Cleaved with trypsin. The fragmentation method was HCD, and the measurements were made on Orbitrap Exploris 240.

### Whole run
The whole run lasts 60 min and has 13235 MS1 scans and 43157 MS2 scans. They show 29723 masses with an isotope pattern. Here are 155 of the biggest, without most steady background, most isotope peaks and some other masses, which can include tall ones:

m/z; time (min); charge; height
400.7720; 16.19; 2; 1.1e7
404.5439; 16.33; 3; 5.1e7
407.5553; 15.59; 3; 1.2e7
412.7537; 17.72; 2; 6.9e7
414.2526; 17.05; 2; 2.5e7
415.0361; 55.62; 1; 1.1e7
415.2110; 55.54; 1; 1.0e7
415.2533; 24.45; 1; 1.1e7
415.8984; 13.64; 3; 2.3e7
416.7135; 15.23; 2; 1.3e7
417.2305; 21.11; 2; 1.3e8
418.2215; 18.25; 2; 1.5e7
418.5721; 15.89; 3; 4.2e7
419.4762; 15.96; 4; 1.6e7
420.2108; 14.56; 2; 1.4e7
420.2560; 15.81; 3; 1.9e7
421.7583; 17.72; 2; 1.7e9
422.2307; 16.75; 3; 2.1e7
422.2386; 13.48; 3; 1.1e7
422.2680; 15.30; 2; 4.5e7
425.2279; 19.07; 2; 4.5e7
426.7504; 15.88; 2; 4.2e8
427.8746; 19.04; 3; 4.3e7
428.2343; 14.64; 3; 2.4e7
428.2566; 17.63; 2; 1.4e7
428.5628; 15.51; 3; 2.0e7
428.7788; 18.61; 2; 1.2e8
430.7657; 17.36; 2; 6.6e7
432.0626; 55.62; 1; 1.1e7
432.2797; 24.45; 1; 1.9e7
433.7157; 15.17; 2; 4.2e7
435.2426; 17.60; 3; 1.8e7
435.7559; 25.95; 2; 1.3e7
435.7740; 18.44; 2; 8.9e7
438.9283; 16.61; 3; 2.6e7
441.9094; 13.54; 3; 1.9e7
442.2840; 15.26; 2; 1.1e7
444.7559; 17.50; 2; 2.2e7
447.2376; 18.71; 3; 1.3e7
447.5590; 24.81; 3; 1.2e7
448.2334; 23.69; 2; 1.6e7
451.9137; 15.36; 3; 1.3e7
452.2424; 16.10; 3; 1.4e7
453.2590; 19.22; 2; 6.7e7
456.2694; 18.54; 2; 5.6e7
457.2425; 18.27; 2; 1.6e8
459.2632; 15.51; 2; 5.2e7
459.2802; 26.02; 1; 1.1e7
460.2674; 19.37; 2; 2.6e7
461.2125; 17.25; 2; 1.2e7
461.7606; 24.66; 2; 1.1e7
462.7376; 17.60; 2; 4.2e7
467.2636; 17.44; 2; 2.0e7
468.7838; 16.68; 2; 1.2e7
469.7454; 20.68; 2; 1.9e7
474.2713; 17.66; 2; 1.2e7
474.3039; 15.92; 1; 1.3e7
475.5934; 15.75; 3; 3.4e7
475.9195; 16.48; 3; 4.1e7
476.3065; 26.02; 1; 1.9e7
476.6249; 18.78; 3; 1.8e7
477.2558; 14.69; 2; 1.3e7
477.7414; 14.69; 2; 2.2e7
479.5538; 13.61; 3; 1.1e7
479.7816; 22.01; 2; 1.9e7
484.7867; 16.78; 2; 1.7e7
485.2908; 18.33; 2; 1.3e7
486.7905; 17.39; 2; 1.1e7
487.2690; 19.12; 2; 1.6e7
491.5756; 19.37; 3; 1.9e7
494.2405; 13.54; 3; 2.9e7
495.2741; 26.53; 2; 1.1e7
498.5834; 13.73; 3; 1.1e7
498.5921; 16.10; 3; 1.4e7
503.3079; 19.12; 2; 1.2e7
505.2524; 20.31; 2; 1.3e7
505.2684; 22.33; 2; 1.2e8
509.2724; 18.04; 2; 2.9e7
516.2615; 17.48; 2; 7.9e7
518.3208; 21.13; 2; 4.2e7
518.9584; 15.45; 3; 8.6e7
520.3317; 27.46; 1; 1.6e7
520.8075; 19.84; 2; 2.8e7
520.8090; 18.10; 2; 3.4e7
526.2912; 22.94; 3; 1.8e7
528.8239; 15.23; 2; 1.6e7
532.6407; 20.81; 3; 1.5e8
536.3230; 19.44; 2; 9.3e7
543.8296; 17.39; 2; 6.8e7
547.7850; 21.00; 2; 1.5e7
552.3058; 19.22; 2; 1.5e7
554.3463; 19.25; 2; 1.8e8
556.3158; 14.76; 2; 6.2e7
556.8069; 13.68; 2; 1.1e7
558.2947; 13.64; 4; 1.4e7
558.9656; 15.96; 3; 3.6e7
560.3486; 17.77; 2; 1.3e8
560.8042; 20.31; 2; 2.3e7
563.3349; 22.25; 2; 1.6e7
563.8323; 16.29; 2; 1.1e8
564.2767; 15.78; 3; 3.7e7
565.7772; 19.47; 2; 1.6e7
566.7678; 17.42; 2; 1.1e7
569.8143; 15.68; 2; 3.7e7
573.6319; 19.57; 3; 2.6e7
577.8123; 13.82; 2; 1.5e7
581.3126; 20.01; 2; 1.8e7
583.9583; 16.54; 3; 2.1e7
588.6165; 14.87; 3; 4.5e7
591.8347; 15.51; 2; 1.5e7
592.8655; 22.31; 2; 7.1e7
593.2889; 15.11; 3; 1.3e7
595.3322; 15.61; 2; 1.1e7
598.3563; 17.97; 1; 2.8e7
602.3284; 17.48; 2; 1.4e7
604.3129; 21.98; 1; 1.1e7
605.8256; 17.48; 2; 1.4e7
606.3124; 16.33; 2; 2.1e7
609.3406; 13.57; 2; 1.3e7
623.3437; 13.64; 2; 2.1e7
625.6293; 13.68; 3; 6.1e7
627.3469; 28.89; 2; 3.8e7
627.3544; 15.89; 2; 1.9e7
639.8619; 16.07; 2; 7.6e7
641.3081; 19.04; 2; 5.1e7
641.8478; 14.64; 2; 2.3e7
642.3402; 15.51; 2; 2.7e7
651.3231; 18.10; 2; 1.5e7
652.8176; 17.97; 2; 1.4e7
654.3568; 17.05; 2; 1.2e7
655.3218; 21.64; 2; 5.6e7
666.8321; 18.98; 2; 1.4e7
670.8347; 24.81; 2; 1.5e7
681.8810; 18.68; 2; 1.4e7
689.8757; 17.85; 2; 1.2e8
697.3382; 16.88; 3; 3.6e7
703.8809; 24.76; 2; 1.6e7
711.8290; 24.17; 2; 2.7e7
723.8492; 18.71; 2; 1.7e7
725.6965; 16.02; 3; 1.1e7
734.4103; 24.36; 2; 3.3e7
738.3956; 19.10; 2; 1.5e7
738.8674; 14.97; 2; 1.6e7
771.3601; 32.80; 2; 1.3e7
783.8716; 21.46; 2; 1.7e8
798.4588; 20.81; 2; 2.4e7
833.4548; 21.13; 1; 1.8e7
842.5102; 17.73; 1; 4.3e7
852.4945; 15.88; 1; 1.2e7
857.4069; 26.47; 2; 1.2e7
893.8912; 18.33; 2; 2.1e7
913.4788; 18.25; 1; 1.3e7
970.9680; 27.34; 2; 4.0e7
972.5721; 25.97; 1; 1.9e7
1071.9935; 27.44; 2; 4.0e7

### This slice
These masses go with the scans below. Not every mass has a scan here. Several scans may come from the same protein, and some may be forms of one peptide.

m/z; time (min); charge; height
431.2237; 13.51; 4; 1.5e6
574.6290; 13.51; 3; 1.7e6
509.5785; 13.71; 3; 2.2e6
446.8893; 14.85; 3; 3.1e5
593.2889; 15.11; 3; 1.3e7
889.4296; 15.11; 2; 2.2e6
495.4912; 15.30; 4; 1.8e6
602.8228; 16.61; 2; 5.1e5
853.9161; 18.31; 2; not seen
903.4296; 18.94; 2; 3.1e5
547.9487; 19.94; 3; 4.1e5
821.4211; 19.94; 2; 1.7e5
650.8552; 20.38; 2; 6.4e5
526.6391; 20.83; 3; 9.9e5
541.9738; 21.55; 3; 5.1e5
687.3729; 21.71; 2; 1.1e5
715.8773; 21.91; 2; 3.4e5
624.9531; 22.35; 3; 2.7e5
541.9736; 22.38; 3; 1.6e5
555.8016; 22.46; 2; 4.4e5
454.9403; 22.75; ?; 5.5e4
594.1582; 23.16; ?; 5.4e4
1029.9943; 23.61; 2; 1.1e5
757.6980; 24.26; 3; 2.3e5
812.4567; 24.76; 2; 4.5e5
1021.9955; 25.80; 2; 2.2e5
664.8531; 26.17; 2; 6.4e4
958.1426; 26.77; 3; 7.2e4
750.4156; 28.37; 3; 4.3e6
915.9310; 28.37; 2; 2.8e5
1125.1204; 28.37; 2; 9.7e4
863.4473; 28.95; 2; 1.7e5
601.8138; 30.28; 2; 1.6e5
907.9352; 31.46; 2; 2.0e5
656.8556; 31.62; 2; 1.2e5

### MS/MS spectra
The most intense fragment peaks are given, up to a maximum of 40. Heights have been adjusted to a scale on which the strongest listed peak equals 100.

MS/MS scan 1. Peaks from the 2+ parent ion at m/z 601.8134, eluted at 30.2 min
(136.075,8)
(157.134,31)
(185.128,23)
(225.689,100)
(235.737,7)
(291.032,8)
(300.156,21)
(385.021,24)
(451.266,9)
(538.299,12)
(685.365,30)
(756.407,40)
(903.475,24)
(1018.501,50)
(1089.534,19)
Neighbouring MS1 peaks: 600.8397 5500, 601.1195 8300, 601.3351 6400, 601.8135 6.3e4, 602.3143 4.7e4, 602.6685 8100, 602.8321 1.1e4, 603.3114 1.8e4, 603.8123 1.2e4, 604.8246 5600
Marked peaks: y3 +LYR = 451.266, y4 +S = 538.299, y5 +F = 685.365, y6 +A = 756.407, y7 +F = 903.475, y8 +D = 1018.501, y9 +A = 1089.534, b2 +LA = 185.128, b3 +D = 300.156, a2 = 157.134, imm. Y = 136.075
Candidates, best first:
1. LADFAFSLYR	99%

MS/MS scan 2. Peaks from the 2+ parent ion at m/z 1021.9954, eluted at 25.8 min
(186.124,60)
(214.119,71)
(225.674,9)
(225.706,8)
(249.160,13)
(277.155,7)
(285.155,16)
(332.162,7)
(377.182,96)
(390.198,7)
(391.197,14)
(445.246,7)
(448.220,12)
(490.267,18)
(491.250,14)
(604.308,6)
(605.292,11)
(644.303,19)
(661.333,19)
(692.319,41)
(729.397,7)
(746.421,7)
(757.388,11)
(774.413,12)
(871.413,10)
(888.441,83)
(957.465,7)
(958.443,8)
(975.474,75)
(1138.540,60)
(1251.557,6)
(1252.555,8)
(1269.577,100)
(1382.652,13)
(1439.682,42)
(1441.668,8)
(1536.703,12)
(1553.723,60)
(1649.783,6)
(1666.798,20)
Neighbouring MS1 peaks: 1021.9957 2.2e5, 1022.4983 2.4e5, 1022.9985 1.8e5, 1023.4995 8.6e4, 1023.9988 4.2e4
Marked peaks: y3 +NEK = 390.198, y4 +T = 491.250, y5 +N = 605.292, y6 +S = 692.319, y8 +PV = 888.441, y9 +S = 975.474, y10 +Y = 1138.540, y11 +M = 1269.577, y12 +I = 1382.652, y13 +G = 1439.682, y14 +N = 1553.723, y15 +I = 1666.798, b2 +NV = 214.119, b3 +Y = 377.182, b4 +I = 490.267, b5 +N = 604.308, b6 +G = 661.333, b7 +I = 774.413, y8-NH3 = 871.413, y9-H2O = 957.465, y9-NH3 = 958.443, y11-H2O = 1251.557, y11-NH3 = 1252.555, y14-NH3 = 1536.703, y15-NH3 = 1649.783, b6-NH3 = 644.303, b7-NH3 = 757.388, a2 = 186.124, a7 = 746.421, YI-CO internal = 249.160, YI internal = 277.155, ING internal = 285.155, YIN internal = 391.197, YING internal = 448.220
Candidates, best first:
1. NVYINGIMYSPVSNTNEK	99%

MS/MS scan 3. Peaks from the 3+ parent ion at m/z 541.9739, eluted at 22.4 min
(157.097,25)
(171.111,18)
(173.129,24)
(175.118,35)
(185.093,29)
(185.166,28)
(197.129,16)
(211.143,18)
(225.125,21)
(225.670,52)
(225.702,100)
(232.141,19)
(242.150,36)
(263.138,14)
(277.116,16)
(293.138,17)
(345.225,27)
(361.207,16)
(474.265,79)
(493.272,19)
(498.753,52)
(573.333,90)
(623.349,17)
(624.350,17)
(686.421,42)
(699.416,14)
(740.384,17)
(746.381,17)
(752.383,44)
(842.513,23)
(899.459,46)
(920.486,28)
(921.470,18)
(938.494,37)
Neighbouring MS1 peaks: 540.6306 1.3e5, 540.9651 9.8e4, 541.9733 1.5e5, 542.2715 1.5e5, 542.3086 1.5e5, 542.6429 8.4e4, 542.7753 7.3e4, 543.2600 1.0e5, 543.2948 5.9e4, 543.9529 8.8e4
Marked peaks: y1 +R = 175.118, y2 +G = 232.141, y3 +I = 345.225, y4 +E = 474.265, y5 +V = 573.333, y6 +L = 686.421, b1 +[Formyl]-K = 157.097, b7 = 740.384, b9 +PT = 938.494, b9-H2O = 920.486, b9-NH3 = 921.470
Candidates, best first:
1. [Formyl]-KAPQVSTPTLVEIGR	85%

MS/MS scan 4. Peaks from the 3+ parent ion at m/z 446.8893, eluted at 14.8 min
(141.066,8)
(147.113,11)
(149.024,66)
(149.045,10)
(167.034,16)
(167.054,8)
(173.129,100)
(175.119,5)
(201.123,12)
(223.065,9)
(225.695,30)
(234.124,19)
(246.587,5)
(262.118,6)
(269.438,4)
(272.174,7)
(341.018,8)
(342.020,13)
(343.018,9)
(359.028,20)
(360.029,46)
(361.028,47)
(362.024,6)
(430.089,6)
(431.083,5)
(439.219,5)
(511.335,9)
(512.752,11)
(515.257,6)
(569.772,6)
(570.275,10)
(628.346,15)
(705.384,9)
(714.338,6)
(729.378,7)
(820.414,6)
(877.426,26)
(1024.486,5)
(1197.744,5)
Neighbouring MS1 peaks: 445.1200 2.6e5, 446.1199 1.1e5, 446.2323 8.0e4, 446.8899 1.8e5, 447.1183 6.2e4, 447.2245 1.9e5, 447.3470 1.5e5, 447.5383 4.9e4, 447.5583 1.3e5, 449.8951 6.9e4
Marked peaks: y1 +K = 147.113, y6 = 705.384, y7 +D = 820.414, y8 +G = 877.426, y8++ = 439.219, y9 +F = 1024.486, y9++ = 512.752, y10++ +N = 569.772, b2 +SI = 201.123, a2 = 173.129
Candidates, best first:
1. SINFGDTEEAKK	99%

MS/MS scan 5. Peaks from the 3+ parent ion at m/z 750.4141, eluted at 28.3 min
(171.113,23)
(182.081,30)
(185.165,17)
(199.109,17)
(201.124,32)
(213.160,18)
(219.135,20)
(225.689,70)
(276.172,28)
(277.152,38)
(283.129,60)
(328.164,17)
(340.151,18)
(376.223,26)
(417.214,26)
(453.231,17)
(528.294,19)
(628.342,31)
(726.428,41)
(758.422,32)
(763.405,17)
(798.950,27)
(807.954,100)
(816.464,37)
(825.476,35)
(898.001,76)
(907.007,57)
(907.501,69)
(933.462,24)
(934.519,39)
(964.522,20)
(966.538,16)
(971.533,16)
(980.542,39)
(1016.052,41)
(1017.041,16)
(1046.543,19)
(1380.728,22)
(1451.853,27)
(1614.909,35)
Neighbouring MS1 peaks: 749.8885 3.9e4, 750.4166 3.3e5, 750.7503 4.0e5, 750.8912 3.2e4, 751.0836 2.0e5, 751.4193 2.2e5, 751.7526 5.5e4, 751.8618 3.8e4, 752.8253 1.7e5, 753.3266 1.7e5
Marked peaks: y2 +VT = 219.135, b2 +YL = 277.152, b3 +V = 376.223, b13++ = 758.422, b14 +V = 1614.909, b14++ = 807.954, b16++ +PT = 907.007, b17++ +F = 980.542, b18++ +A = 1016.052, y2-H2O = 201.124, b14-H2O++ = 798.950, b16-H2O++ = 898.001, b17-H2O++ = 971.533, AV internal = 171.113, LV-CO internal = 185.165, PT internal = 199.109, LV internal = 213.160, FK internal = 276.172, PTFA internal = 417.214, b16++ M+1 = 907.501
Candidates, best first:
1. YLVFKPLREPGQSVPTFAVT	90%

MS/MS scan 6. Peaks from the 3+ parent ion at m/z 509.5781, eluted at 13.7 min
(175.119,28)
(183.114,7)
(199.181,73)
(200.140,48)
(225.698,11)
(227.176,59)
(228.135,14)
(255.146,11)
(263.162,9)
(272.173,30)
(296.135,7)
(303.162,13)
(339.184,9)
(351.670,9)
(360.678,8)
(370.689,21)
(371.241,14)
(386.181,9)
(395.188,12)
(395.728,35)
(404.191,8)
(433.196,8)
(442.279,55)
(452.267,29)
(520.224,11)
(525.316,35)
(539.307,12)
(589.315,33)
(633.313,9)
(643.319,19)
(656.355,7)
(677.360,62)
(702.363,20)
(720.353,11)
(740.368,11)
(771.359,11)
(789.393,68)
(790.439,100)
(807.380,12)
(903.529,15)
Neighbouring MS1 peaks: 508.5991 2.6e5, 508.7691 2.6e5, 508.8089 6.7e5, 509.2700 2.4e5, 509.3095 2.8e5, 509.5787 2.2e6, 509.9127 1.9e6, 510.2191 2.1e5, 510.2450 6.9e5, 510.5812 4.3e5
Marked peaks: y1 +R = 175.119, y2 +P = 272.173, y3 +V = 371.241, y4 +A = 442.279, y5 +M[Oxidation] = 589.315, b3 +SAH = 296.135, b4 +H = 433.196, b5 +S = 520.224, b6 +L = 633.313, b7 +S = 720.353, b7++ = 360.678, b8 +S = 807.380, b8++ = 404.191, y2-NH3 = 255.146, y5-CH4SO = 525.316, y6-CH4SO = 656.355, b7-H2O++ = 351.670, b8-H2O++ = 395.188
Candidates, best first:
1. SAHHSLSSMM[Oxidation]AVPR	95%

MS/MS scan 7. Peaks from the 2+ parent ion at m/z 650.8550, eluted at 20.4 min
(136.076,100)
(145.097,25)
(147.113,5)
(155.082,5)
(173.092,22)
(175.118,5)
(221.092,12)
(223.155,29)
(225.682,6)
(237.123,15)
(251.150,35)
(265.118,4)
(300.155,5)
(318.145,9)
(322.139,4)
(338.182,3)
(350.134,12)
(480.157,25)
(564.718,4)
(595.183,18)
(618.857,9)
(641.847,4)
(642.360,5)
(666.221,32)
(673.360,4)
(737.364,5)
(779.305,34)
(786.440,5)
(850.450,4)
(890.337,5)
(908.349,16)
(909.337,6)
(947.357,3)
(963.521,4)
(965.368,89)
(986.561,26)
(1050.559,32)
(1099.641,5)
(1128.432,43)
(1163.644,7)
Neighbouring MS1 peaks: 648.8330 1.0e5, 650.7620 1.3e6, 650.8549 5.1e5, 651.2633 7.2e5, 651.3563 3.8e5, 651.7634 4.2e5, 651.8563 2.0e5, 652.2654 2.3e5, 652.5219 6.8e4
Marked peaks: y1 +R = 175.118, y6 = 737.364, y7 +L = 850.450, y8 +L = 963.521, y9 +S = 1050.559, y10 +L = 1163.644, b2 +HL = 251.150, b3 +S = 338.182, y6-CH4SO = 673.360, y9-CH4SO = 986.561, y10-CH4SO = 1099.641, a2 = 223.155, prec-CH4SO++ = 618.857, prec-H2O++ = 641.847
Candidates, best first:
1. HLSLLTIM[Oxidation]SNR	99%

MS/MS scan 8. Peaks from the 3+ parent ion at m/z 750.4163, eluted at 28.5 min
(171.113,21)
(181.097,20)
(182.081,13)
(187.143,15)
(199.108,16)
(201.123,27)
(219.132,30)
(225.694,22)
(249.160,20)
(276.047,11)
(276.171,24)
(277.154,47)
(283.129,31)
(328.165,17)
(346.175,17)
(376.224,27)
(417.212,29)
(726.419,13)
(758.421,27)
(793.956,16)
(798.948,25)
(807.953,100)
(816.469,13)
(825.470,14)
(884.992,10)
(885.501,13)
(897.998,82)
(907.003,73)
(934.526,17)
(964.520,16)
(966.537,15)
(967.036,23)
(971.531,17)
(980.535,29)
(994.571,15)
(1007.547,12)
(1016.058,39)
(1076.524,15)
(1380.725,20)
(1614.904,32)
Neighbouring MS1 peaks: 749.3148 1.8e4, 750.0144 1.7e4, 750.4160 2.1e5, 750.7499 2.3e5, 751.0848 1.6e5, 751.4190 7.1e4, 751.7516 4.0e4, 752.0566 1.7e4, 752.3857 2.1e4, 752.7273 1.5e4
Same precursor as scan 5 and at about the same time. Recurring here: that scan's b3, b13++, b14, b14++, b16++, b17++, b18++ and y2.
Marked peaks: y2 +VT = 219.132, b2 +YL = 277.154, b3 +V = 376.224, b13++ = 758.421, b14 +V = 1614.904, b14++ = 807.953, b16++ +PT = 907.003, b17++ +F = 980.535, b18++ +A = 1016.058, y2-H2O = 201.123, b14-H2O++ = 798.948, b16-H2O++ = 897.998, b17-H2O++ = 971.531, b18-NH3++ = 1007.547, a2 = 249.160, AV internal = 171.113, PT-H2O internal = 181.097, PT internal = 199.108, FK internal = 276.171, PTF-H2O internal = 328.165, PTF internal = 346.175, PTFA internal = 417.212
Candidates, best first:
1. YLVFKPLREPGQSVPTFAVT	90%

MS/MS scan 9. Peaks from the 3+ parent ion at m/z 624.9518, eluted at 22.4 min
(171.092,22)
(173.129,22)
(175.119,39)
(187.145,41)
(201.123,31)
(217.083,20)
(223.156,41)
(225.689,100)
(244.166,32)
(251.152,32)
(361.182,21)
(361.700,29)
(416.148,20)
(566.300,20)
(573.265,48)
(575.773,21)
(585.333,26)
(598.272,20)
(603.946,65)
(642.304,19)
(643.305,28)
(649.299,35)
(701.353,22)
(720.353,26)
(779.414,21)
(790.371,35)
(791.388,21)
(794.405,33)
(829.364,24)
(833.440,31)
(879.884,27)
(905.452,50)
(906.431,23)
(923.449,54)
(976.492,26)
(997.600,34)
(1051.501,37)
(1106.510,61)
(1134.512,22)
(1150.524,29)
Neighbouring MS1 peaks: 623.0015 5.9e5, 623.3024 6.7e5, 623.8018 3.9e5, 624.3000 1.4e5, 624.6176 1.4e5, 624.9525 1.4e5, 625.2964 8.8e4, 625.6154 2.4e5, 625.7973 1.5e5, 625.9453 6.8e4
Marked peaks: y1 +R = 175.119, y3 +EG = 361.182, y5 +PD = 573.265, y6 +K = 701.353, y8 +GF = 905.452, y9 +A = 976.492, y10 +C[Propionamide] = 1150.524, y10++ = 575.773, y11++ +F = 649.299, y14++ +DNM = 829.364, y15++ +T = 879.884, a2 = 187.145
Candidates, best first:
1. ITDNMFC[Propionamide]AGFKPDEGR as its M+1 isotope	99%

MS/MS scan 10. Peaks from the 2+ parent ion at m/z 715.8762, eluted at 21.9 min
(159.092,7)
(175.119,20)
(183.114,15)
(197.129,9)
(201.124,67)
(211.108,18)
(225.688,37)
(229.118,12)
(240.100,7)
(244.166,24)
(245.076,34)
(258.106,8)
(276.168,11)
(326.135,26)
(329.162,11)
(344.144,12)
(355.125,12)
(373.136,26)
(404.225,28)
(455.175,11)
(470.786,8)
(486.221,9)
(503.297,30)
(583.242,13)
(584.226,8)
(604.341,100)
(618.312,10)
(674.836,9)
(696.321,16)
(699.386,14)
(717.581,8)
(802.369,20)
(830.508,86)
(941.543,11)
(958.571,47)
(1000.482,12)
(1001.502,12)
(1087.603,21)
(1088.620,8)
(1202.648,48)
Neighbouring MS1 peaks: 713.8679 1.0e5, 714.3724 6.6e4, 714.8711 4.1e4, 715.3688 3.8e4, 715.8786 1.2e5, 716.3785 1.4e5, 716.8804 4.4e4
Marked peaks: y1 +R = 175.119, y2 +T = 276.168, y3 +Q = 404.225, y4 +V = 503.297, y5 +T = 604.341, y7 +LL = 830.508, y8 +Q = 958.571, y9 +E = 1087.603, y10 +D = 1202.648, b2 +EV = 229.118, b3 +D = 344.144, y8-NH3 = 941.543, y8-H2O++ = 470.786, b2-H2O = 211.108, b3-H2O = 326.135, b4-H2O = 455.175, b5-H2O = 583.242, b5-NH3 = 584.226, b6-H2O = 696.321, a2 = 201.124, DE internal = 245.076, EQ internal = 258.106, DEQ-H2O internal = 355.125, DEQ internal = 373.136, DEQL internal = 486.221
Candidates, best first:
1. EVDEQLLTVQTR	99%

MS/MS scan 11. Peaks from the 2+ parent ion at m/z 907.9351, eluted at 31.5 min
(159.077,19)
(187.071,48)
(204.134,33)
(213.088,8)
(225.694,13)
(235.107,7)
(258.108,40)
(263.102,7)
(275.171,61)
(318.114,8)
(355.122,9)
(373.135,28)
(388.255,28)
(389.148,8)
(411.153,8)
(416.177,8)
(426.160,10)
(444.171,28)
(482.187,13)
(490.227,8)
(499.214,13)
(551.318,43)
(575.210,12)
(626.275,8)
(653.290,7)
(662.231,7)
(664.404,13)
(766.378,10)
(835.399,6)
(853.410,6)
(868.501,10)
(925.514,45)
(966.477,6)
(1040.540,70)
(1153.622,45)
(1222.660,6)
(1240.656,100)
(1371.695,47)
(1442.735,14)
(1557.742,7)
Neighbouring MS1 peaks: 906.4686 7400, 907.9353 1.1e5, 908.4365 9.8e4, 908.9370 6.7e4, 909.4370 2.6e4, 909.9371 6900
Marked peaks: y2 +GK = 204.134, y3 +A = 275.171, y4 +I = 388.255, y5 +Y = 551.318, y6 +I = 664.404, y9 +GGF = 925.514, y10 +D = 1040.540, y11 +L = 1153.622, y12 +S = 1240.656, y13 +M = 1371.695, y14 +A = 1442.735, b2 +GE = 187.071, b3 +A = 258.108, b4 +D = 373.135, b5 +A = 444.171, b6 +M = 575.210, b4-H2O = 355.122, b5-H2O = 426.160, a2 = 159.077, a5 = 416.177, DAM internal = 318.114, ADAM internal = 389.148
Candidates, best first:
1. GEADAMSLDGGFIYIAGK	99%

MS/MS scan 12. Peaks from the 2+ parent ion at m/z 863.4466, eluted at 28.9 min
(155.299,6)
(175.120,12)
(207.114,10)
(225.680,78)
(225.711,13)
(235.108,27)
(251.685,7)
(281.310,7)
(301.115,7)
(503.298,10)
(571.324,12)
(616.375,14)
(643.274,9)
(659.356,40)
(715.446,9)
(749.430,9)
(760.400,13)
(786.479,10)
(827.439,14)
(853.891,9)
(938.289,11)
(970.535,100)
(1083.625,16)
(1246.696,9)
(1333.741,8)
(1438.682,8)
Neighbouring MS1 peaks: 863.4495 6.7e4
Marked peaks: y5 = 659.356, y6 +T = 760.400, y8 +PL = 970.535, y9 +L = 1083.625, y10 +Y = 1246.696, y11 +S = 1333.741, b2 +YA = 235.108, b6 = 643.274, a2 = 207.114
Candidates, best first:
1. YAASSYLPLTPTQWK	99%

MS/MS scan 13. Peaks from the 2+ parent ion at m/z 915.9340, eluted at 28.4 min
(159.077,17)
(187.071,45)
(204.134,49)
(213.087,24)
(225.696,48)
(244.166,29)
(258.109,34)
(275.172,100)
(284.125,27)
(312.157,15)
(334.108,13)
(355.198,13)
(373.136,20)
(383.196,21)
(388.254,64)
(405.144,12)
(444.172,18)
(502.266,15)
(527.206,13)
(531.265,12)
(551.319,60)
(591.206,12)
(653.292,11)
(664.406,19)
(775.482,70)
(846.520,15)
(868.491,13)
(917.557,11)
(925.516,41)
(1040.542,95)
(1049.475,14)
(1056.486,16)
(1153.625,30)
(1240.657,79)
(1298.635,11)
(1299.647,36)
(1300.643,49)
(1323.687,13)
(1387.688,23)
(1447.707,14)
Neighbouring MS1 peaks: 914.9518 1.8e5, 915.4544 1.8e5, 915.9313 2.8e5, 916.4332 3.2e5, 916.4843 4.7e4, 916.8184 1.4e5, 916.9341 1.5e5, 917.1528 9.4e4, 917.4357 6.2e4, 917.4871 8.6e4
Relative to scan 11, the neutral mass is about 16.00 Da heavier. Recurring here: scan 11's y3, y4, y5, y6, y9, y10, y11 and y12. Moved by the same mass: scan 11's b6 to 591.206, y13 to 1387.688.
Marked peaks: y2 +GK = 204.134, y3 +A = 275.172, y4 +I = 388.254, y5 +Y = 551.319, y6 +I = 664.406, y8 +GF = 868.491, y9 +G = 925.516, y10 +D = 1040.542, y11 +L = 1153.625, y12 +S = 1240.657, y13 +M[Oxidation] = 1387.688, b2 +GE = 187.071, b3 +A = 258.109, b4 +D = 373.136, b5 +A = 444.172, b6 +M[Oxidation] = 591.206, y13-CH4SO = 1323.687, b6-CH4SO = 527.206, a2 = 159.077, DAM[Oxidation] internal = 334.108, ADAM[Oxidation] internal = 405.144
Candidates, best first:
1. GEADAM[Oxidation]SLDGGFIYIAGK	99%

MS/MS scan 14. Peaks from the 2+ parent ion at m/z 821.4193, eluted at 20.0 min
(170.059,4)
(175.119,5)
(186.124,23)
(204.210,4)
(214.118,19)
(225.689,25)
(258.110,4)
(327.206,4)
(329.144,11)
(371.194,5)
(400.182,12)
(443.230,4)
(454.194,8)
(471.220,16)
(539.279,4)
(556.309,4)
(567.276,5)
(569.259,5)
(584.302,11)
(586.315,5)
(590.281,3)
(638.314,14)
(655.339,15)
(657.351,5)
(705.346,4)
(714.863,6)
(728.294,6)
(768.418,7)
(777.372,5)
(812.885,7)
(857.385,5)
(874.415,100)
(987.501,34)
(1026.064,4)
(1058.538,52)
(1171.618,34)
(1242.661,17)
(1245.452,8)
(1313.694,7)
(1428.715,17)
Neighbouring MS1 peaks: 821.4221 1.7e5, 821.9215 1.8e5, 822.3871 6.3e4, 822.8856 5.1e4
Marked peaks: y1 +R = 175.119, y7 = 777.372, y8 +P = 874.415, y9 +L = 987.501, y10 +A = 1058.538, y11 +L = 1171.618, y11++ = 586.315, y12 +A = 1242.661, y13 +A = 1313.694, y13++ = 657.351, y14 +D = 1428.715, y14++ = 714.863, b2 +NV = 214.118, b3 +D = 329.144, b4 +A = 400.182, b5 +A = 471.220, b6 +L = 584.302, b7 +A = 655.339, b8 +L = 768.418, y8-NH3 = 857.385, b5-NH3 = 454.194, b6-NH3 = 567.276, b7-NH3 = 638.314, a2 = 186.124, a6 = 556.309, DAA internal = 258.110, DAAL internal = 371.194
Candidates, best first:
1. NVDAALALPAHSYSGR	99%

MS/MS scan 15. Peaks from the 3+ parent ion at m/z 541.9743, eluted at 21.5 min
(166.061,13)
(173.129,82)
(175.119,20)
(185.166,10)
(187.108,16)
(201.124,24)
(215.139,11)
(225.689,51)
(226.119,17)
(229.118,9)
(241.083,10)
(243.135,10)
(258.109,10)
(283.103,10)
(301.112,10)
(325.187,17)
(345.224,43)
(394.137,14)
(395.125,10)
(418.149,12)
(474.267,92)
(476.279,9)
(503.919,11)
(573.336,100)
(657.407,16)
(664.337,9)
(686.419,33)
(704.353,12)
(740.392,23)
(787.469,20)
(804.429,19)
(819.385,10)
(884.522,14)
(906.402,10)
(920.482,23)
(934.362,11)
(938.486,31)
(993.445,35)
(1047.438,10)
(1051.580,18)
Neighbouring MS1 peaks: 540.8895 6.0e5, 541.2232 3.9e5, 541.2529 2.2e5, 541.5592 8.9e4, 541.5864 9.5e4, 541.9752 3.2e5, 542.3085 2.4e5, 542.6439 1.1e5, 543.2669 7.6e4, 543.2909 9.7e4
The same precursor as scan 3. The peaks in common include scan 3's b7, b9, y1, y3, y4, y5 and y6.
Marked peaks: y1 +R = 175.119, y3 +IG = 345.224, y4 +E = 474.267, y5 +V = 573.336, y6 +L = 686.419, y7 +T = 787.469, y8 +P = 884.522, b3 +[Formyl]-KAP = 325.187, b7 = 740.392, b9 +PT = 938.486, b10 +L = 1051.580, b9-H2O = 920.482, VS internal = 187.108, VE-CO internal = 201.124, TL internal = 215.139, PQ internal = 226.119, VE internal = 229.118, EI internal = 243.135
Candidates, best first:
1. [Formyl]-KAPQVSTPTLVEIGR	65%

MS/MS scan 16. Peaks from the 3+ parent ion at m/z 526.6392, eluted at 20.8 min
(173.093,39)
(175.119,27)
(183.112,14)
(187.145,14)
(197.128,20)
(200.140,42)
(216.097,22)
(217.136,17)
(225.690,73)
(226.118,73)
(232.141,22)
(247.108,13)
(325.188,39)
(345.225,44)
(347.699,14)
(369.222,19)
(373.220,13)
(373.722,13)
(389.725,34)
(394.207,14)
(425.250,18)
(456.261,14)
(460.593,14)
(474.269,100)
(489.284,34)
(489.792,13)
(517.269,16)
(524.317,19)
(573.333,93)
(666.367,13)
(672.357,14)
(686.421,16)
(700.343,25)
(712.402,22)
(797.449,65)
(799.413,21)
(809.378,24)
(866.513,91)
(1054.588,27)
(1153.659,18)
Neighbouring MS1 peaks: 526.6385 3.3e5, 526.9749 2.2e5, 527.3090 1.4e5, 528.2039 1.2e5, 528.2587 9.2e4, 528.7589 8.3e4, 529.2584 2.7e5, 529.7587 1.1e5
Against scan 3, the neutral mass is about 46.00 Da lighter. The peaks in common include that scan's y1, y2, y3, y4, y5 and y6.
Marked peaks: y1 +R = 175.119, y2 +G = 232.141, y3 +I = 345.225, y4 +E = 474.269, y5 +V = 573.333, y6 +L = 686.421, y8 +PT[Dehydrated] = 866.513, y10 +ST = 1054.588, y11 +V = 1153.659, b2 +KA = 200.140, b4 +PQ = 425.250, b5 +V = 524.317, b7 +ST = 712.402, y4-H2O = 456.261, b2-NH3 = 183.112, b7-H2O++ = 347.699, T[Dehydrated]L internal = 197.128, PQ internal = 226.118, PQV internal = 325.188
Candidates, best first:
1. KAPQVSTPT[Dehydrated]LVEIGR	85%

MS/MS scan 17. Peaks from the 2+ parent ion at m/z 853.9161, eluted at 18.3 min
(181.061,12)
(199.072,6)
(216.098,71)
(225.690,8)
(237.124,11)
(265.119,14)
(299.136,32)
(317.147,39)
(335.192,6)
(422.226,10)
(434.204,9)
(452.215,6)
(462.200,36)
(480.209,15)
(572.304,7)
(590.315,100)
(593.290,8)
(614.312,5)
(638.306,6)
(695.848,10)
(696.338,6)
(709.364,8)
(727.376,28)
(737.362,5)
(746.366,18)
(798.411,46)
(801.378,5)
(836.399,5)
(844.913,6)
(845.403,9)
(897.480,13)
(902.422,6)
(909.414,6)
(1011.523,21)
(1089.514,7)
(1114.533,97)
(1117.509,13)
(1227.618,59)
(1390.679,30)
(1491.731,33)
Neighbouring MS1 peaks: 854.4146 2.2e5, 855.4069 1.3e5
Marked peaks: y3 +STK = 335.192, y4 +S = 422.226, y6 +PA = 590.315, y7 +H = 727.376, y8 +A = 798.411, y9 +V = 897.480, y10 +N = 1011.523, y11 +C = 1114.533, y12 +I = 1227.618, y12++ = 614.312, y13 +Y = 1390.679, y13++ = 695.848, y14 +T = 1491.731, y14++ = 746.366, b2 +SQ = 216.098, b3 +T = 317.147, b4 +Y = 480.209, b5 +I = 593.290, b8 +CNV = 909.414, b10 +AH = 1117.509, y6-H2O = 572.304, y7-H2O = 709.364, y14-H2O++ = 737.362, b2-NH3 = 199.072, b3-H2O = 299.136, b4-H2O = 462.200, a4 = 452.215, a10 = 1089.514, prec-H2O++ = 844.913, prec-NH3++ = 845.403, TY-CO internal = 237.124, TY internal = 265.119
Candidates, best first:
1. SQTYICNVAHPASSTK	99%

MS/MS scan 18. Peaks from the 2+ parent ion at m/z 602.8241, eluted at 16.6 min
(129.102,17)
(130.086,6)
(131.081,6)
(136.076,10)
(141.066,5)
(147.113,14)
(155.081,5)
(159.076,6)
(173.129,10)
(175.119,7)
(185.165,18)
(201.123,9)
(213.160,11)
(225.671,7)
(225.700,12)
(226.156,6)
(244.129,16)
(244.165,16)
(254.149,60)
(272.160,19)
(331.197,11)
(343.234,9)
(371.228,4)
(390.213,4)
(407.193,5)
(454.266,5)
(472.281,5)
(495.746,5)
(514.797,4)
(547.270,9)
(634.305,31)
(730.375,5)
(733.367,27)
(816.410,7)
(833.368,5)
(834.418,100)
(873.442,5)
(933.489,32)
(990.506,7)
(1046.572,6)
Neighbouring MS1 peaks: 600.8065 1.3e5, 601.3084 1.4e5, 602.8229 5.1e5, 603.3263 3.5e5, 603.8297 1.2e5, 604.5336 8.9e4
Marked peaks: y1 +K = 147.113, y2 +P = 244.165, y3 +S = 331.197, y5 +SE = 547.270, y6 +S = 634.305, y7 +V = 733.367, y8 +T = 834.418, y9 +V = 933.489, y10 +L = 1046.572, b2 +GT = 159.076, b3 +L = 272.160, b4 +V = 371.228, y1-H2O = 129.102, y1-NH3 = 130.086, y2-H2O = 226.156, y8-H2O = 816.410, b2-H2O = 141.066, b3-H2O = 254.149, b5-H2O = 454.266, a2 = 131.081, a4 = 343.234, VT-CO internal = 173.129, LV-CO internal = 185.165, VT internal = 201.123, LV internal = 213.160
Candidates, best first:
1. GTLVTVSSESPK	99%

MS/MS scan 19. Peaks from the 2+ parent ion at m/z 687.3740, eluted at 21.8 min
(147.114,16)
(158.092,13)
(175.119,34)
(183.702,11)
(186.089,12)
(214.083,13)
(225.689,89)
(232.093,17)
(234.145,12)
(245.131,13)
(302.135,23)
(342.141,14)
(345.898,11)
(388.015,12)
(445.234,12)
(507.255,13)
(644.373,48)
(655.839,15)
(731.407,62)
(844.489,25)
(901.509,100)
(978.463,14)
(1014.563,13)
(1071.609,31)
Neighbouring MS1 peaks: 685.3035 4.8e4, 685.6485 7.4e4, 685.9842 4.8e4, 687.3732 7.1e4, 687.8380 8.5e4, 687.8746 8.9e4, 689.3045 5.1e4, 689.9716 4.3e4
Marked peaks: y1 +R = 175.119, y6 = 644.373, y7 +S = 731.407, y8 +L = 844.489, y9 +G = 901.509, y11 +GL = 1071.609, b3 +SSG = 232.093, y1-NH3 = 158.092, b3-H2O = 214.083, b5-H2O = 342.141, GAG internal = 186.089
Candidates, best first:
1. SSGAGLGLSPTASLR	99%

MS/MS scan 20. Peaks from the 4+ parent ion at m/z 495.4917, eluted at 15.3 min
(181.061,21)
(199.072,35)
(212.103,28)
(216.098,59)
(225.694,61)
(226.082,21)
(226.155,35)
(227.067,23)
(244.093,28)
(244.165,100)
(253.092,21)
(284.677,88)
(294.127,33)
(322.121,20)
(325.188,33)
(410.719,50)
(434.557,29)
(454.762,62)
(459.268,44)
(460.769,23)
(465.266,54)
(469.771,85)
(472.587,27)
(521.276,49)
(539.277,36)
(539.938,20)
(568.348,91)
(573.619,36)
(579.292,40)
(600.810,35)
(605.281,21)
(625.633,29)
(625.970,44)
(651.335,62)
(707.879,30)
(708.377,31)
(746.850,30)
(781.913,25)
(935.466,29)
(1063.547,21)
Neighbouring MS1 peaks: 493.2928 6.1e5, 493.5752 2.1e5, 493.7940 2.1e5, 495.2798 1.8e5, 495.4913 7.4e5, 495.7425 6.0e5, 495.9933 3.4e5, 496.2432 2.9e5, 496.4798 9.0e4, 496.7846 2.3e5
Marked peaks: y2 +PK = 244.165, y5 +PNL = 568.348, y5++ = 284.677, y7++ +DH = 410.719, y8 +D = 935.466, y9 +K = 1063.547, y10++ +H = 600.810, y11++ +T = 651.335, y11+++ = 434.557, y12++ +L = 707.879, y13+++ +F = 521.276, y14+++ +C[Propionamide] = 579.292, b2 +NE = 244.093, y2-H2O = 226.155, b2-H2O = 226.082, b2-NH3 = 227.067, a2 = 216.098, PN internal = 212.103, DH internal = 253.092, C[Propionamide]F-CO internal = 294.127, C[Propionamide]F internal = 322.121, PNL internal = 325.188, y12++ M+1 = 708.377
Candidates, best first:
1. NEC[Propionamide]FLTHKDDHPNLPK	99%

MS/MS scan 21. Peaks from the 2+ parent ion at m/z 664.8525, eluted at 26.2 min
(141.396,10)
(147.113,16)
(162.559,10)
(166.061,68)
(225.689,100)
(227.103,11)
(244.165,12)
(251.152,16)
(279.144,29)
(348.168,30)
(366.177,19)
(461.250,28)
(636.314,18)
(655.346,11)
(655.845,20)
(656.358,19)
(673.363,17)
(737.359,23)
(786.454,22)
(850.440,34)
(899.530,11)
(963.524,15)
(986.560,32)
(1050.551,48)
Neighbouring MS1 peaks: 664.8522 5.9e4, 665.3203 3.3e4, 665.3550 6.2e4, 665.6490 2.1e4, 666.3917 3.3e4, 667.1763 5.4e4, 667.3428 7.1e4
Relative to scan 7, this peptide measures about 27.99 Da heavier. Shared peaks include that scan's y6, y7, y8 and y9. Moved by the same mass: that scan's b2 to 279.144, b3 to 366.177.
Marked peaks: y5 = 636.314, y6 +T = 737.359, y7 +L = 850.440, y8 +L = 963.524, y9 +S = 1050.551, b1 +[Formyl]-H = 166.061, b2 +L = 279.144, b3 +S = 366.177, y6-CH4SO = 673.363, y8-CH4SO = 899.530, y9-CH4SO = 986.560, b3-H2O = 348.168, b4-H2O = 461.250, a2 = 251.152, prec-H2O++ = 655.845
Candidates, best first:
1. [Formyl]-HLSLLTIM[Oxidation]SNR	90%

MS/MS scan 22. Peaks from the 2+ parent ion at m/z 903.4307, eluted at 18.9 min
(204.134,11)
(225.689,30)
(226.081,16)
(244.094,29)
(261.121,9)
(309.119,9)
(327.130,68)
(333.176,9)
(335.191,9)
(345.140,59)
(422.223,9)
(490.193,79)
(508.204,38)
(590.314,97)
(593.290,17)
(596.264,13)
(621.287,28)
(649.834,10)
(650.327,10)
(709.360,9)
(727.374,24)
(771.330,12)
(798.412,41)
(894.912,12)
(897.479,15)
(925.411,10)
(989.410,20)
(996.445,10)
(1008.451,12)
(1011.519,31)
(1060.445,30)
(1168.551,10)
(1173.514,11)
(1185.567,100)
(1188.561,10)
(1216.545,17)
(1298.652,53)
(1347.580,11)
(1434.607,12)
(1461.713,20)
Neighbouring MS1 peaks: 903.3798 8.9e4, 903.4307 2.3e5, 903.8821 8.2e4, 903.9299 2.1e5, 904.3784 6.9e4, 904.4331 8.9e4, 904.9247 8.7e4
Compared with scan 17, the neutral mass is about 99.03 Da heavier. Recurring here: that scan's y3, y4, y6, y7, y8, y9 and y10. Moved by the same mass: scan 17's b8 to 1008.451, b10 to 1216.545.
Marked peaks: y3 +STK = 335.191, y4 +S = 422.223, y6 +PA = 590.314, y7 +H = 727.374, y8 +A = 798.412, y9 +V = 897.479, y10 +N = 1011.519, y11 +C[Propionamide] = 1185.567, y11++ = 593.290, y12 +I = 1298.652, y12++ = 649.834, y13 +Y = 1461.713, b2 +[Formyl]-SQ = 244.094, b3 +T = 345.140, b4 +Y = 508.204, b5 +I = 621.287, b8 +C[Propionamide]NV = 1008.451, b10 +AH = 1216.545, y7-H2O = 709.360, y11-NH3 = 1168.551, b2-H2O = 226.081, b3-H2O = 327.130, b4-H2O = 490.193, b14-NH3++ = 771.330, prec-NH3++ = 894.912
Candidates, best first:
1. [Formyl]-SQTYIC[Propionamide]NVAHPASSTK	90%

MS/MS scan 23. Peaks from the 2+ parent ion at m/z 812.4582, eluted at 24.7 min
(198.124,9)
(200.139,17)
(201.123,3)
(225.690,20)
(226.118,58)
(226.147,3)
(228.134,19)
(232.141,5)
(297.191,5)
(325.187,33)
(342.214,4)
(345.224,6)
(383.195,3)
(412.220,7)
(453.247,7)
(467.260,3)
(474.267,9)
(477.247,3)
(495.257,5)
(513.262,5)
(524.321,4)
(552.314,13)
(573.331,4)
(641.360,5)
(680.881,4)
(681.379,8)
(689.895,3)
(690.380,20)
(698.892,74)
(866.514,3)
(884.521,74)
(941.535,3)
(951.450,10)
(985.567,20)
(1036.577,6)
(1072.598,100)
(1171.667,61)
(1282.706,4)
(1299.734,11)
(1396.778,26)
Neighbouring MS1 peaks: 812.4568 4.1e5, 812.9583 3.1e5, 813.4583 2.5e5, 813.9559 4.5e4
The same neutral mass as scan 3, at another charge, but 2 min later. A modification may sit on another residue here, which would move the fragments between the two sites. The peaks in common include that scan's y2, y3, y4 and y5.
Marked peaks: y2 +GR = 232.141, y3 +I = 345.224, y4 +E = 474.267, y5 +V = 573.331, y8 +PTL = 884.521, y9 +T = 985.567, y10 +S = 1072.598, y11 +V = 1171.667, y12 +Q = 1299.734, y13 +P = 1396.778, y13++ = 698.892, b2 +K[Formyl]A = 228.134, b3 +P = 325.187, b4 +Q = 453.247, b5 +V = 552.314, y8-H2O = 866.514, y12-NH3 = 1282.706, y12-H2O++ = 641.360, y13-NH3++ = 690.380, a2 = 200.139, a3 = 297.191, a5 = 524.321, PQ-CO internal = 198.124, PQ internal = 226.118, PQVS internal = 412.220, PQVST internal = 513.262
Candidates, best first:
1. K[Formyl]APQVSTPTLVEIGR	55%
2. [Formyl]-KAPQVSTPTLVEIGR	30%
The doubt is over which residue is modified.

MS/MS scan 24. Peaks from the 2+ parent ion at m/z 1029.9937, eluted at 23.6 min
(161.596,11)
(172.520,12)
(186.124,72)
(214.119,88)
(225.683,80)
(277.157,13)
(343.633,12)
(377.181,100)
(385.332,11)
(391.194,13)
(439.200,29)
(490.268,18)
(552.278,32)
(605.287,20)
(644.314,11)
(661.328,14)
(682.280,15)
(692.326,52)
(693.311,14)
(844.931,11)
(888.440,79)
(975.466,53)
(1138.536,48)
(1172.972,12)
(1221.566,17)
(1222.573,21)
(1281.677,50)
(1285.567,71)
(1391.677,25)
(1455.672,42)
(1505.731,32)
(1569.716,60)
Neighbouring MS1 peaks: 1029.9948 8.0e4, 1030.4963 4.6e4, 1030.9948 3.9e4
Relative to scan 2, the neutral mass is about 16.00 Da heavier. Recurring here: scan 2's b3, b4, b6, y5, y6, y8, y9 and y10. Moved by the same mass: scan 2's y11 to 1285.567, y13 to 1455.672, y14 to 1569.716.
Marked peaks: y5 = 605.287, y6 +S = 692.326, y8 +PV = 888.440, y9 +S = 975.466, y10 +Y = 1138.536, y11 +M[Oxidation] = 1285.567, y13 +GI = 1455.672, y14 +N = 1569.716, b2 +NV = 214.119, b3 +Y = 377.181, b4 +I = 490.268, b6 +NG = 661.328, y11-CH4SO = 1221.566, y13-CH4SO = 1391.677, a2 = 186.124, YI internal = 277.157, YIN internal = 391.194, y11-CH4SO M+1 = 1222.573
Candidates, best first:
1. NVYINGIM[Oxidation]YSPVSNTNEK	99%

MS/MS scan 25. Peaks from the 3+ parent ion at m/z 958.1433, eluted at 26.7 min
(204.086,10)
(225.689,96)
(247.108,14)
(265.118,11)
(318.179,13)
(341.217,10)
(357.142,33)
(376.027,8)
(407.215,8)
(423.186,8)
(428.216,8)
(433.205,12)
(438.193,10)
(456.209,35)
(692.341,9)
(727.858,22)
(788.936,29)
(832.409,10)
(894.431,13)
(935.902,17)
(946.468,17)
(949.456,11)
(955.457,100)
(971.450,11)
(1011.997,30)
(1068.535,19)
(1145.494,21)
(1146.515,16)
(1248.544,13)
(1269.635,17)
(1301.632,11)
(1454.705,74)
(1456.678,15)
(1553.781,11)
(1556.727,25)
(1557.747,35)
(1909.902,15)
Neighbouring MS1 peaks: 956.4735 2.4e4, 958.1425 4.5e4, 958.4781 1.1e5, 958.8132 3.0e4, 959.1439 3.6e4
Marked peaks: y3 +GNK = 318.179, y4 +N[Deamidated] = 433.205, y9 = 971.450, y10 +C[Propionamide] = 1145.494, y13 +PLV = 1454.705, y13++ = 727.858, y14 +V = 1553.781, y18 = 1909.902, y18++ = 955.457, y19++ +L = 1011.997, y20++ +L = 1068.535, b2 +YT = 265.118, b4 +AS = 423.186, b2-H2O = 247.108, b8-H2O = 832.409, b13-H2O = 1301.632, QVL internal = 341.217, PSGD internal = 357.142, PSGDV internal = 456.209
Candidates, best first:
1. YTASSQVLLPSGDVPLVC[Propionamide]TVNHSN[Deamidated]GNK	85%

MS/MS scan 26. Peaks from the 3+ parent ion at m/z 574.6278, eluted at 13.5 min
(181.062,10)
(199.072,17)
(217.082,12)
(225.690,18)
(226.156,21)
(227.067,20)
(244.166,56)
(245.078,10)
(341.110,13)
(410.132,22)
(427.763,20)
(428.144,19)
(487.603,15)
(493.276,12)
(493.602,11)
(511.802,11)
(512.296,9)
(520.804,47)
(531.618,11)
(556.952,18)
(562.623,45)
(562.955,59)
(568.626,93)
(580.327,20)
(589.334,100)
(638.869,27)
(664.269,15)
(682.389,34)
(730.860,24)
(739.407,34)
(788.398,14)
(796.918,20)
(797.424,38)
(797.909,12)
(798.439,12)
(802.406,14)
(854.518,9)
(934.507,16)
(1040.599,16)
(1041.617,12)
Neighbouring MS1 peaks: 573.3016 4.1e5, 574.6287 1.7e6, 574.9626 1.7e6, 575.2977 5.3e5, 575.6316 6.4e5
Marked peaks: y2 +PK = 244.166, y7 = 854.518, y7++ = 427.763, y8 +W = 1040.599, y8++ = 520.804, y9++ +H = 589.334, y10++ +V = 638.869, y11++ +S = 682.389, y12++ +N = 739.407, y12+++ = 493.276, y13++ +D = 796.918, y13+++ = 531.618, b2 +ED = 245.078, b13++ = 788.398, y2-H2O = 226.156, y8-H2O++ = 511.802, y8-NH3++ = 512.296, y9-H2O++ = 580.327, b2-H2O = 227.067, b3-H2O = 341.110, b4-H2O = 428.144, b6-H2O = 664.269, b12-H2O++ = 730.860, a2 = 217.082, prec-H2O+++ = 568.626, y13++ M+1 = 797.424
Candidates, best first:
1. EDNSVHWTRPQKPK	99%

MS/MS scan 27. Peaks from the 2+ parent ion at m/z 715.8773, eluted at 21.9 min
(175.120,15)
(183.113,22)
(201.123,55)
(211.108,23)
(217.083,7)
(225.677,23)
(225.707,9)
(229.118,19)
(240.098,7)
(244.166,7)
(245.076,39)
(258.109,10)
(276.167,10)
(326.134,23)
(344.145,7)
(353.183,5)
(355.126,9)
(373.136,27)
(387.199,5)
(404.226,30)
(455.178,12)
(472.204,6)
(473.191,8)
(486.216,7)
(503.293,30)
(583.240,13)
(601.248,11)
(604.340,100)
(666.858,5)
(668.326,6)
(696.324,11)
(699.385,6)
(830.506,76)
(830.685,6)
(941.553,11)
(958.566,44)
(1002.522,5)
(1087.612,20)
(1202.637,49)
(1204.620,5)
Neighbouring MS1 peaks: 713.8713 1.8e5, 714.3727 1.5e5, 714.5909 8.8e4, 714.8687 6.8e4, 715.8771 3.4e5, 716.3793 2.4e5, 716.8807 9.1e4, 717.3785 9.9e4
Same precursor as scan 10 and at about the same time. Shared peaks include scan 10's y2, y3, y4, y5, y7, y8, y9 and y10.
Marked peaks: y1 +R = 175.120, y2 +T = 276.167, y3 +Q = 404.226, y4 +V = 503.293, y5 +T = 604.340, y7 +LL = 830.506, y8 +Q = 958.566, y9 +E = 1087.612, y10 +D = 1202.637, b2 +EV = 229.118, b3 +D = 344.145, b4 +E = 473.191, b5 +Q = 601.248, y3-NH3 = 387.199, y8-NH3 = 941.553, b2-H2O = 211.108, b3-H2O = 326.134, b4-H2O = 455.178, b5-H2O = 583.240, b6-H2O = 696.324, a2 = 201.123, DE-CO internal = 217.083, EQ-H2O internal = 240.098, DE internal = 245.076, EQ internal = 258.109, DEQ-H2O internal = 355.126, DEQ internal = 373.136, VDEQ internal = 472.204
Candidates, best first:
1. EVDEQLLTVQTR	99%

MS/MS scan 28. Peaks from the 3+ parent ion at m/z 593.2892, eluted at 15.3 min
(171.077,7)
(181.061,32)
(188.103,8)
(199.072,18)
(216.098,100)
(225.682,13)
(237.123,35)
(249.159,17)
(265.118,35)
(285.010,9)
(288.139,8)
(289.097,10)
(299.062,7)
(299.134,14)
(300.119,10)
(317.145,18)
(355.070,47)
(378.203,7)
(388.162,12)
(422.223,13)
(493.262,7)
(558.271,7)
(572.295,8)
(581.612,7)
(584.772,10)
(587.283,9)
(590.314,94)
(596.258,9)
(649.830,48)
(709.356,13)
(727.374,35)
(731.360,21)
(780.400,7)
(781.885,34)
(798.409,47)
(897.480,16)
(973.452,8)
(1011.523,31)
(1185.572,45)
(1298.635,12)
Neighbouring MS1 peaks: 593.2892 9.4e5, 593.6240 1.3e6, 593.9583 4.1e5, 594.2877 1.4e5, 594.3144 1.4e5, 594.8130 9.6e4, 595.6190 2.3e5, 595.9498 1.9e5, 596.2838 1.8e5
Relative to scan 17, the neutral mass is about 71.03 Da heavier. The peaks in common include that scan's b2, b3, y4, y6, y7, y8, y9 and y10. Moved by the same mass, divided by the ion's charge: scan 17's y11 to 1185.572, y12++ to 649.830, y13++ to 731.360, y14++ to 781.885.
Marked peaks: y4 = 422.223, y5 +A = 493.262, y6 +P = 590.314, y7 +H = 727.374, y8 +A = 798.409, y9 +V = 897.480, y10 +N = 1011.523, y11 +C[Propionamide] = 1185.572, y12++ +I = 649.830, y13++ +Y = 731.360, y14++ +T = 781.885, b2 +SQ = 216.098, b3 +T = 317.145, y7-H2O = 709.356, y8-H2O = 780.400, y11-NH3++ = 584.772, b2-NH3 = 199.072, b3-H2O = 299.134, b3-NH3 = 300.119, a2 = 188.103, prec-H2O+++ = 587.283, TY-CO internal = 237.123, TY internal = 265.118, IC[Propionamide] internal = 288.139, C[Propionamide]N internal = 289.097, TYI internal = 378.203
Candidates, best first:
1. SQTYIC[Propionamide]NVAHPASSTK	99%

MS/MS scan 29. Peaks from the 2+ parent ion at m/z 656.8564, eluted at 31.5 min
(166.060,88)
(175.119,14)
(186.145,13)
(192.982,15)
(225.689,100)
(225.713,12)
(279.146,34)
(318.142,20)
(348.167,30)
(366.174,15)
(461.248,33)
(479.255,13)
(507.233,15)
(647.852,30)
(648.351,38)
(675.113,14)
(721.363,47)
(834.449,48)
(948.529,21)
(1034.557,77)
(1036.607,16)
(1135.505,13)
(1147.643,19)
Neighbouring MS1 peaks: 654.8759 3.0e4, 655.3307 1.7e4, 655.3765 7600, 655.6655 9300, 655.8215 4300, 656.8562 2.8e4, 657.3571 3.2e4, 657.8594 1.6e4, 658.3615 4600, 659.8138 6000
Relative to scan 21, this peptide measures about 15.99 Da lighter. The peaks in common include that scan's b1, b2 and b3. Moved by the same mass: scan 21's y6 to 721.363, y7 to 834.449, y9 to 1034.557.
Marked peaks: y1 +R = 175.119, y4 +MSN = 507.233, y6 +TI = 721.363, y7 +L = 834.449, y9 +SL = 1034.557, y10 +L = 1147.643, b1 +[Formyl]-H = 166.060, b2 +L = 279.146, b3 +S = 366.174, b4 +L = 479.255, b3-H2O = 348.167, b4-H2O = 461.248, prec-H2O++ = 647.852, prec-NH3++ = 648.351
Candidates, best first:
1. [Formyl]-HLSLLTIMSNR	90%

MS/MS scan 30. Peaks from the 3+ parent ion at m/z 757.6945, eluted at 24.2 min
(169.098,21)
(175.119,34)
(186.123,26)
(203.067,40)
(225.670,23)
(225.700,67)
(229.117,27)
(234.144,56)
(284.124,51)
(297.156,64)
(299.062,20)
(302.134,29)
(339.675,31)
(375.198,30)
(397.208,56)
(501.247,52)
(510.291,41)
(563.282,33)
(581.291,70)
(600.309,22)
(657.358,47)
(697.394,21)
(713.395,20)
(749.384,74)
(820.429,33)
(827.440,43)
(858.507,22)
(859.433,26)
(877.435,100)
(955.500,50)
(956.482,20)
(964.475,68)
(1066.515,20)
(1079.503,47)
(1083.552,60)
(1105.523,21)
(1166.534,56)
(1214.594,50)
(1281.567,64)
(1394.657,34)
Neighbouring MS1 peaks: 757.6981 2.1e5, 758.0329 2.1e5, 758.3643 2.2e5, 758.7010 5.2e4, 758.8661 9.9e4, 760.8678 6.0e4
Marked peaks: y2 +SK = 234.144, y3 +Y = 397.208, y4 +L = 510.291, y5 +F = 657.358, y6 +Y = 820.429, y8 +GS = 964.475, y9 +D = 1079.503, y10 +S = 1166.534, y11 +D = 1281.567, y12 +L = 1394.657, b5 = 581.291, b6++ +P = 339.675, b7 +A = 749.384, b7++ = 375.198, b8 +Q = 877.435, b5-H2O = 563.282, b8-H2O = 859.433, PA internal = 169.098, DS internal = 203.067, LD internal = 229.117, PAQ internal = 297.156
Candidates, best first:
1. KYSTTPAQLDSDGSYFLYSK	99%

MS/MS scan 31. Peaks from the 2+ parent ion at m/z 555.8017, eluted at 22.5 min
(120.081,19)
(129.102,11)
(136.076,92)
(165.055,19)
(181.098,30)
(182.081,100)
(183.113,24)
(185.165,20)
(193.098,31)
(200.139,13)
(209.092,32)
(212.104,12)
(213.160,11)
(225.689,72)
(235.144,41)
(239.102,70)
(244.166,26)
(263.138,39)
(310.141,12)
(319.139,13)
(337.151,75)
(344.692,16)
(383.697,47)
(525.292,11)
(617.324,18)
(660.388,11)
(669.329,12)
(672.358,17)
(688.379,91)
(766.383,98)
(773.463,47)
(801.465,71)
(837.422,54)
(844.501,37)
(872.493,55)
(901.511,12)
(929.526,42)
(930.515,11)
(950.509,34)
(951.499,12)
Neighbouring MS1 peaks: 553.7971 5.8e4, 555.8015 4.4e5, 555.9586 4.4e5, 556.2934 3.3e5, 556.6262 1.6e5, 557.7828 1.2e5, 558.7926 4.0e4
Marked peaks: y1 +Y = 182.081, y2 +G = 239.102, y3 +A = 310.141, b6 = 688.379, b6++ = 344.692, b7 +I = 801.465, b8 +A = 872.493, b9 +G = 929.526, a6 = 660.388, a7 = 773.463, a8 = 844.501, imm. Y = 136.076
Candidates, best first:
1. RPYTVAIAGY	70%

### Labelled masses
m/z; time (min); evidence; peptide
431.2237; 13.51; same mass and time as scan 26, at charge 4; EDNSVHWTRPQKPK
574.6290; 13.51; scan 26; EDNSVHWTRPQKPK
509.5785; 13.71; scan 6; SAHHSLSSMM[Oxidation]AVPR
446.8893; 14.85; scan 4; SINFGDTEEAKK
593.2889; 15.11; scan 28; SQTYIC[Propionamide]NVAHPASSTK
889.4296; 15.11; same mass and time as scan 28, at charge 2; SQTYIC[Propionamide]NVAHPASSTK
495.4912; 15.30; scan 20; NEC[Propionamide]FLTHKDDHPNLPK
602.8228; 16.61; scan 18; GTLVTVSSESPK
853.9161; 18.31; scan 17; SQTYICNVAHPASSTK
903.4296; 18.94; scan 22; [Formyl]-SQTYIC[Propionamide]NVAHPASSTK
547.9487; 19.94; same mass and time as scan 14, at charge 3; NVDAALALPAHSYSGR
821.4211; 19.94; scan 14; NVDAALALPAHSYSGR
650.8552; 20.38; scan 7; HLSLLTIM[Oxidation]SNR
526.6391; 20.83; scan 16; KAPQVSTPT[Dehydrated]LVEIGR
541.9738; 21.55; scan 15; [Formyl]-KAPQVSTPTLVEIGR (uncertain)
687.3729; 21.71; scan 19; SSGAGLGLSPTASLR
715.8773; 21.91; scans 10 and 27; EVDEQLLTVQTR
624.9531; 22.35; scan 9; ITDNMFC[Propionamide]AGFKPDEGR as its M+1 isotope
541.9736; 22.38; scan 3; [Formyl]-KAPQVSTPTLVEIGR
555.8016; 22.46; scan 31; RPYTVAIAGY (uncertain)
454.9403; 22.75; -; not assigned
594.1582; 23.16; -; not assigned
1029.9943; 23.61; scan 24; NVYINGIM[Oxidation]YSPVSNTNEK
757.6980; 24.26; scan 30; KYSTTPAQLDSDGSYFLYSK
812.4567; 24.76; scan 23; K[Formyl]APQVSTPTLVEIGR (site uncertain)
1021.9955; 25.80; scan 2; NVYINGIMYSPVSNTNEK
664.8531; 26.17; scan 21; [Formyl]-HLSLLTIM[Oxidation]SNR
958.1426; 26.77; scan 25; YTASSQVLLPSGDVPLVC[Propionamide]TVNHSN[Deamidated]GNK
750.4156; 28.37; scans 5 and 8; YLVFKPLREPGQSVPTFAVT
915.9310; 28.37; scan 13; GEADAM[Oxidation]SLDGGFIYIAGK
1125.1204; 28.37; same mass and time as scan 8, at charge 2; YLVFKPLREPGQSVPTFAVT
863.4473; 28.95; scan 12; YAASSYLPLTPTQWK
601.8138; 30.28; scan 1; LADFAFSLYR
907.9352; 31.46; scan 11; GEADAMSLDGGFIYIAGK
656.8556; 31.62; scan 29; [Formyl]-HLSLLTIMSNR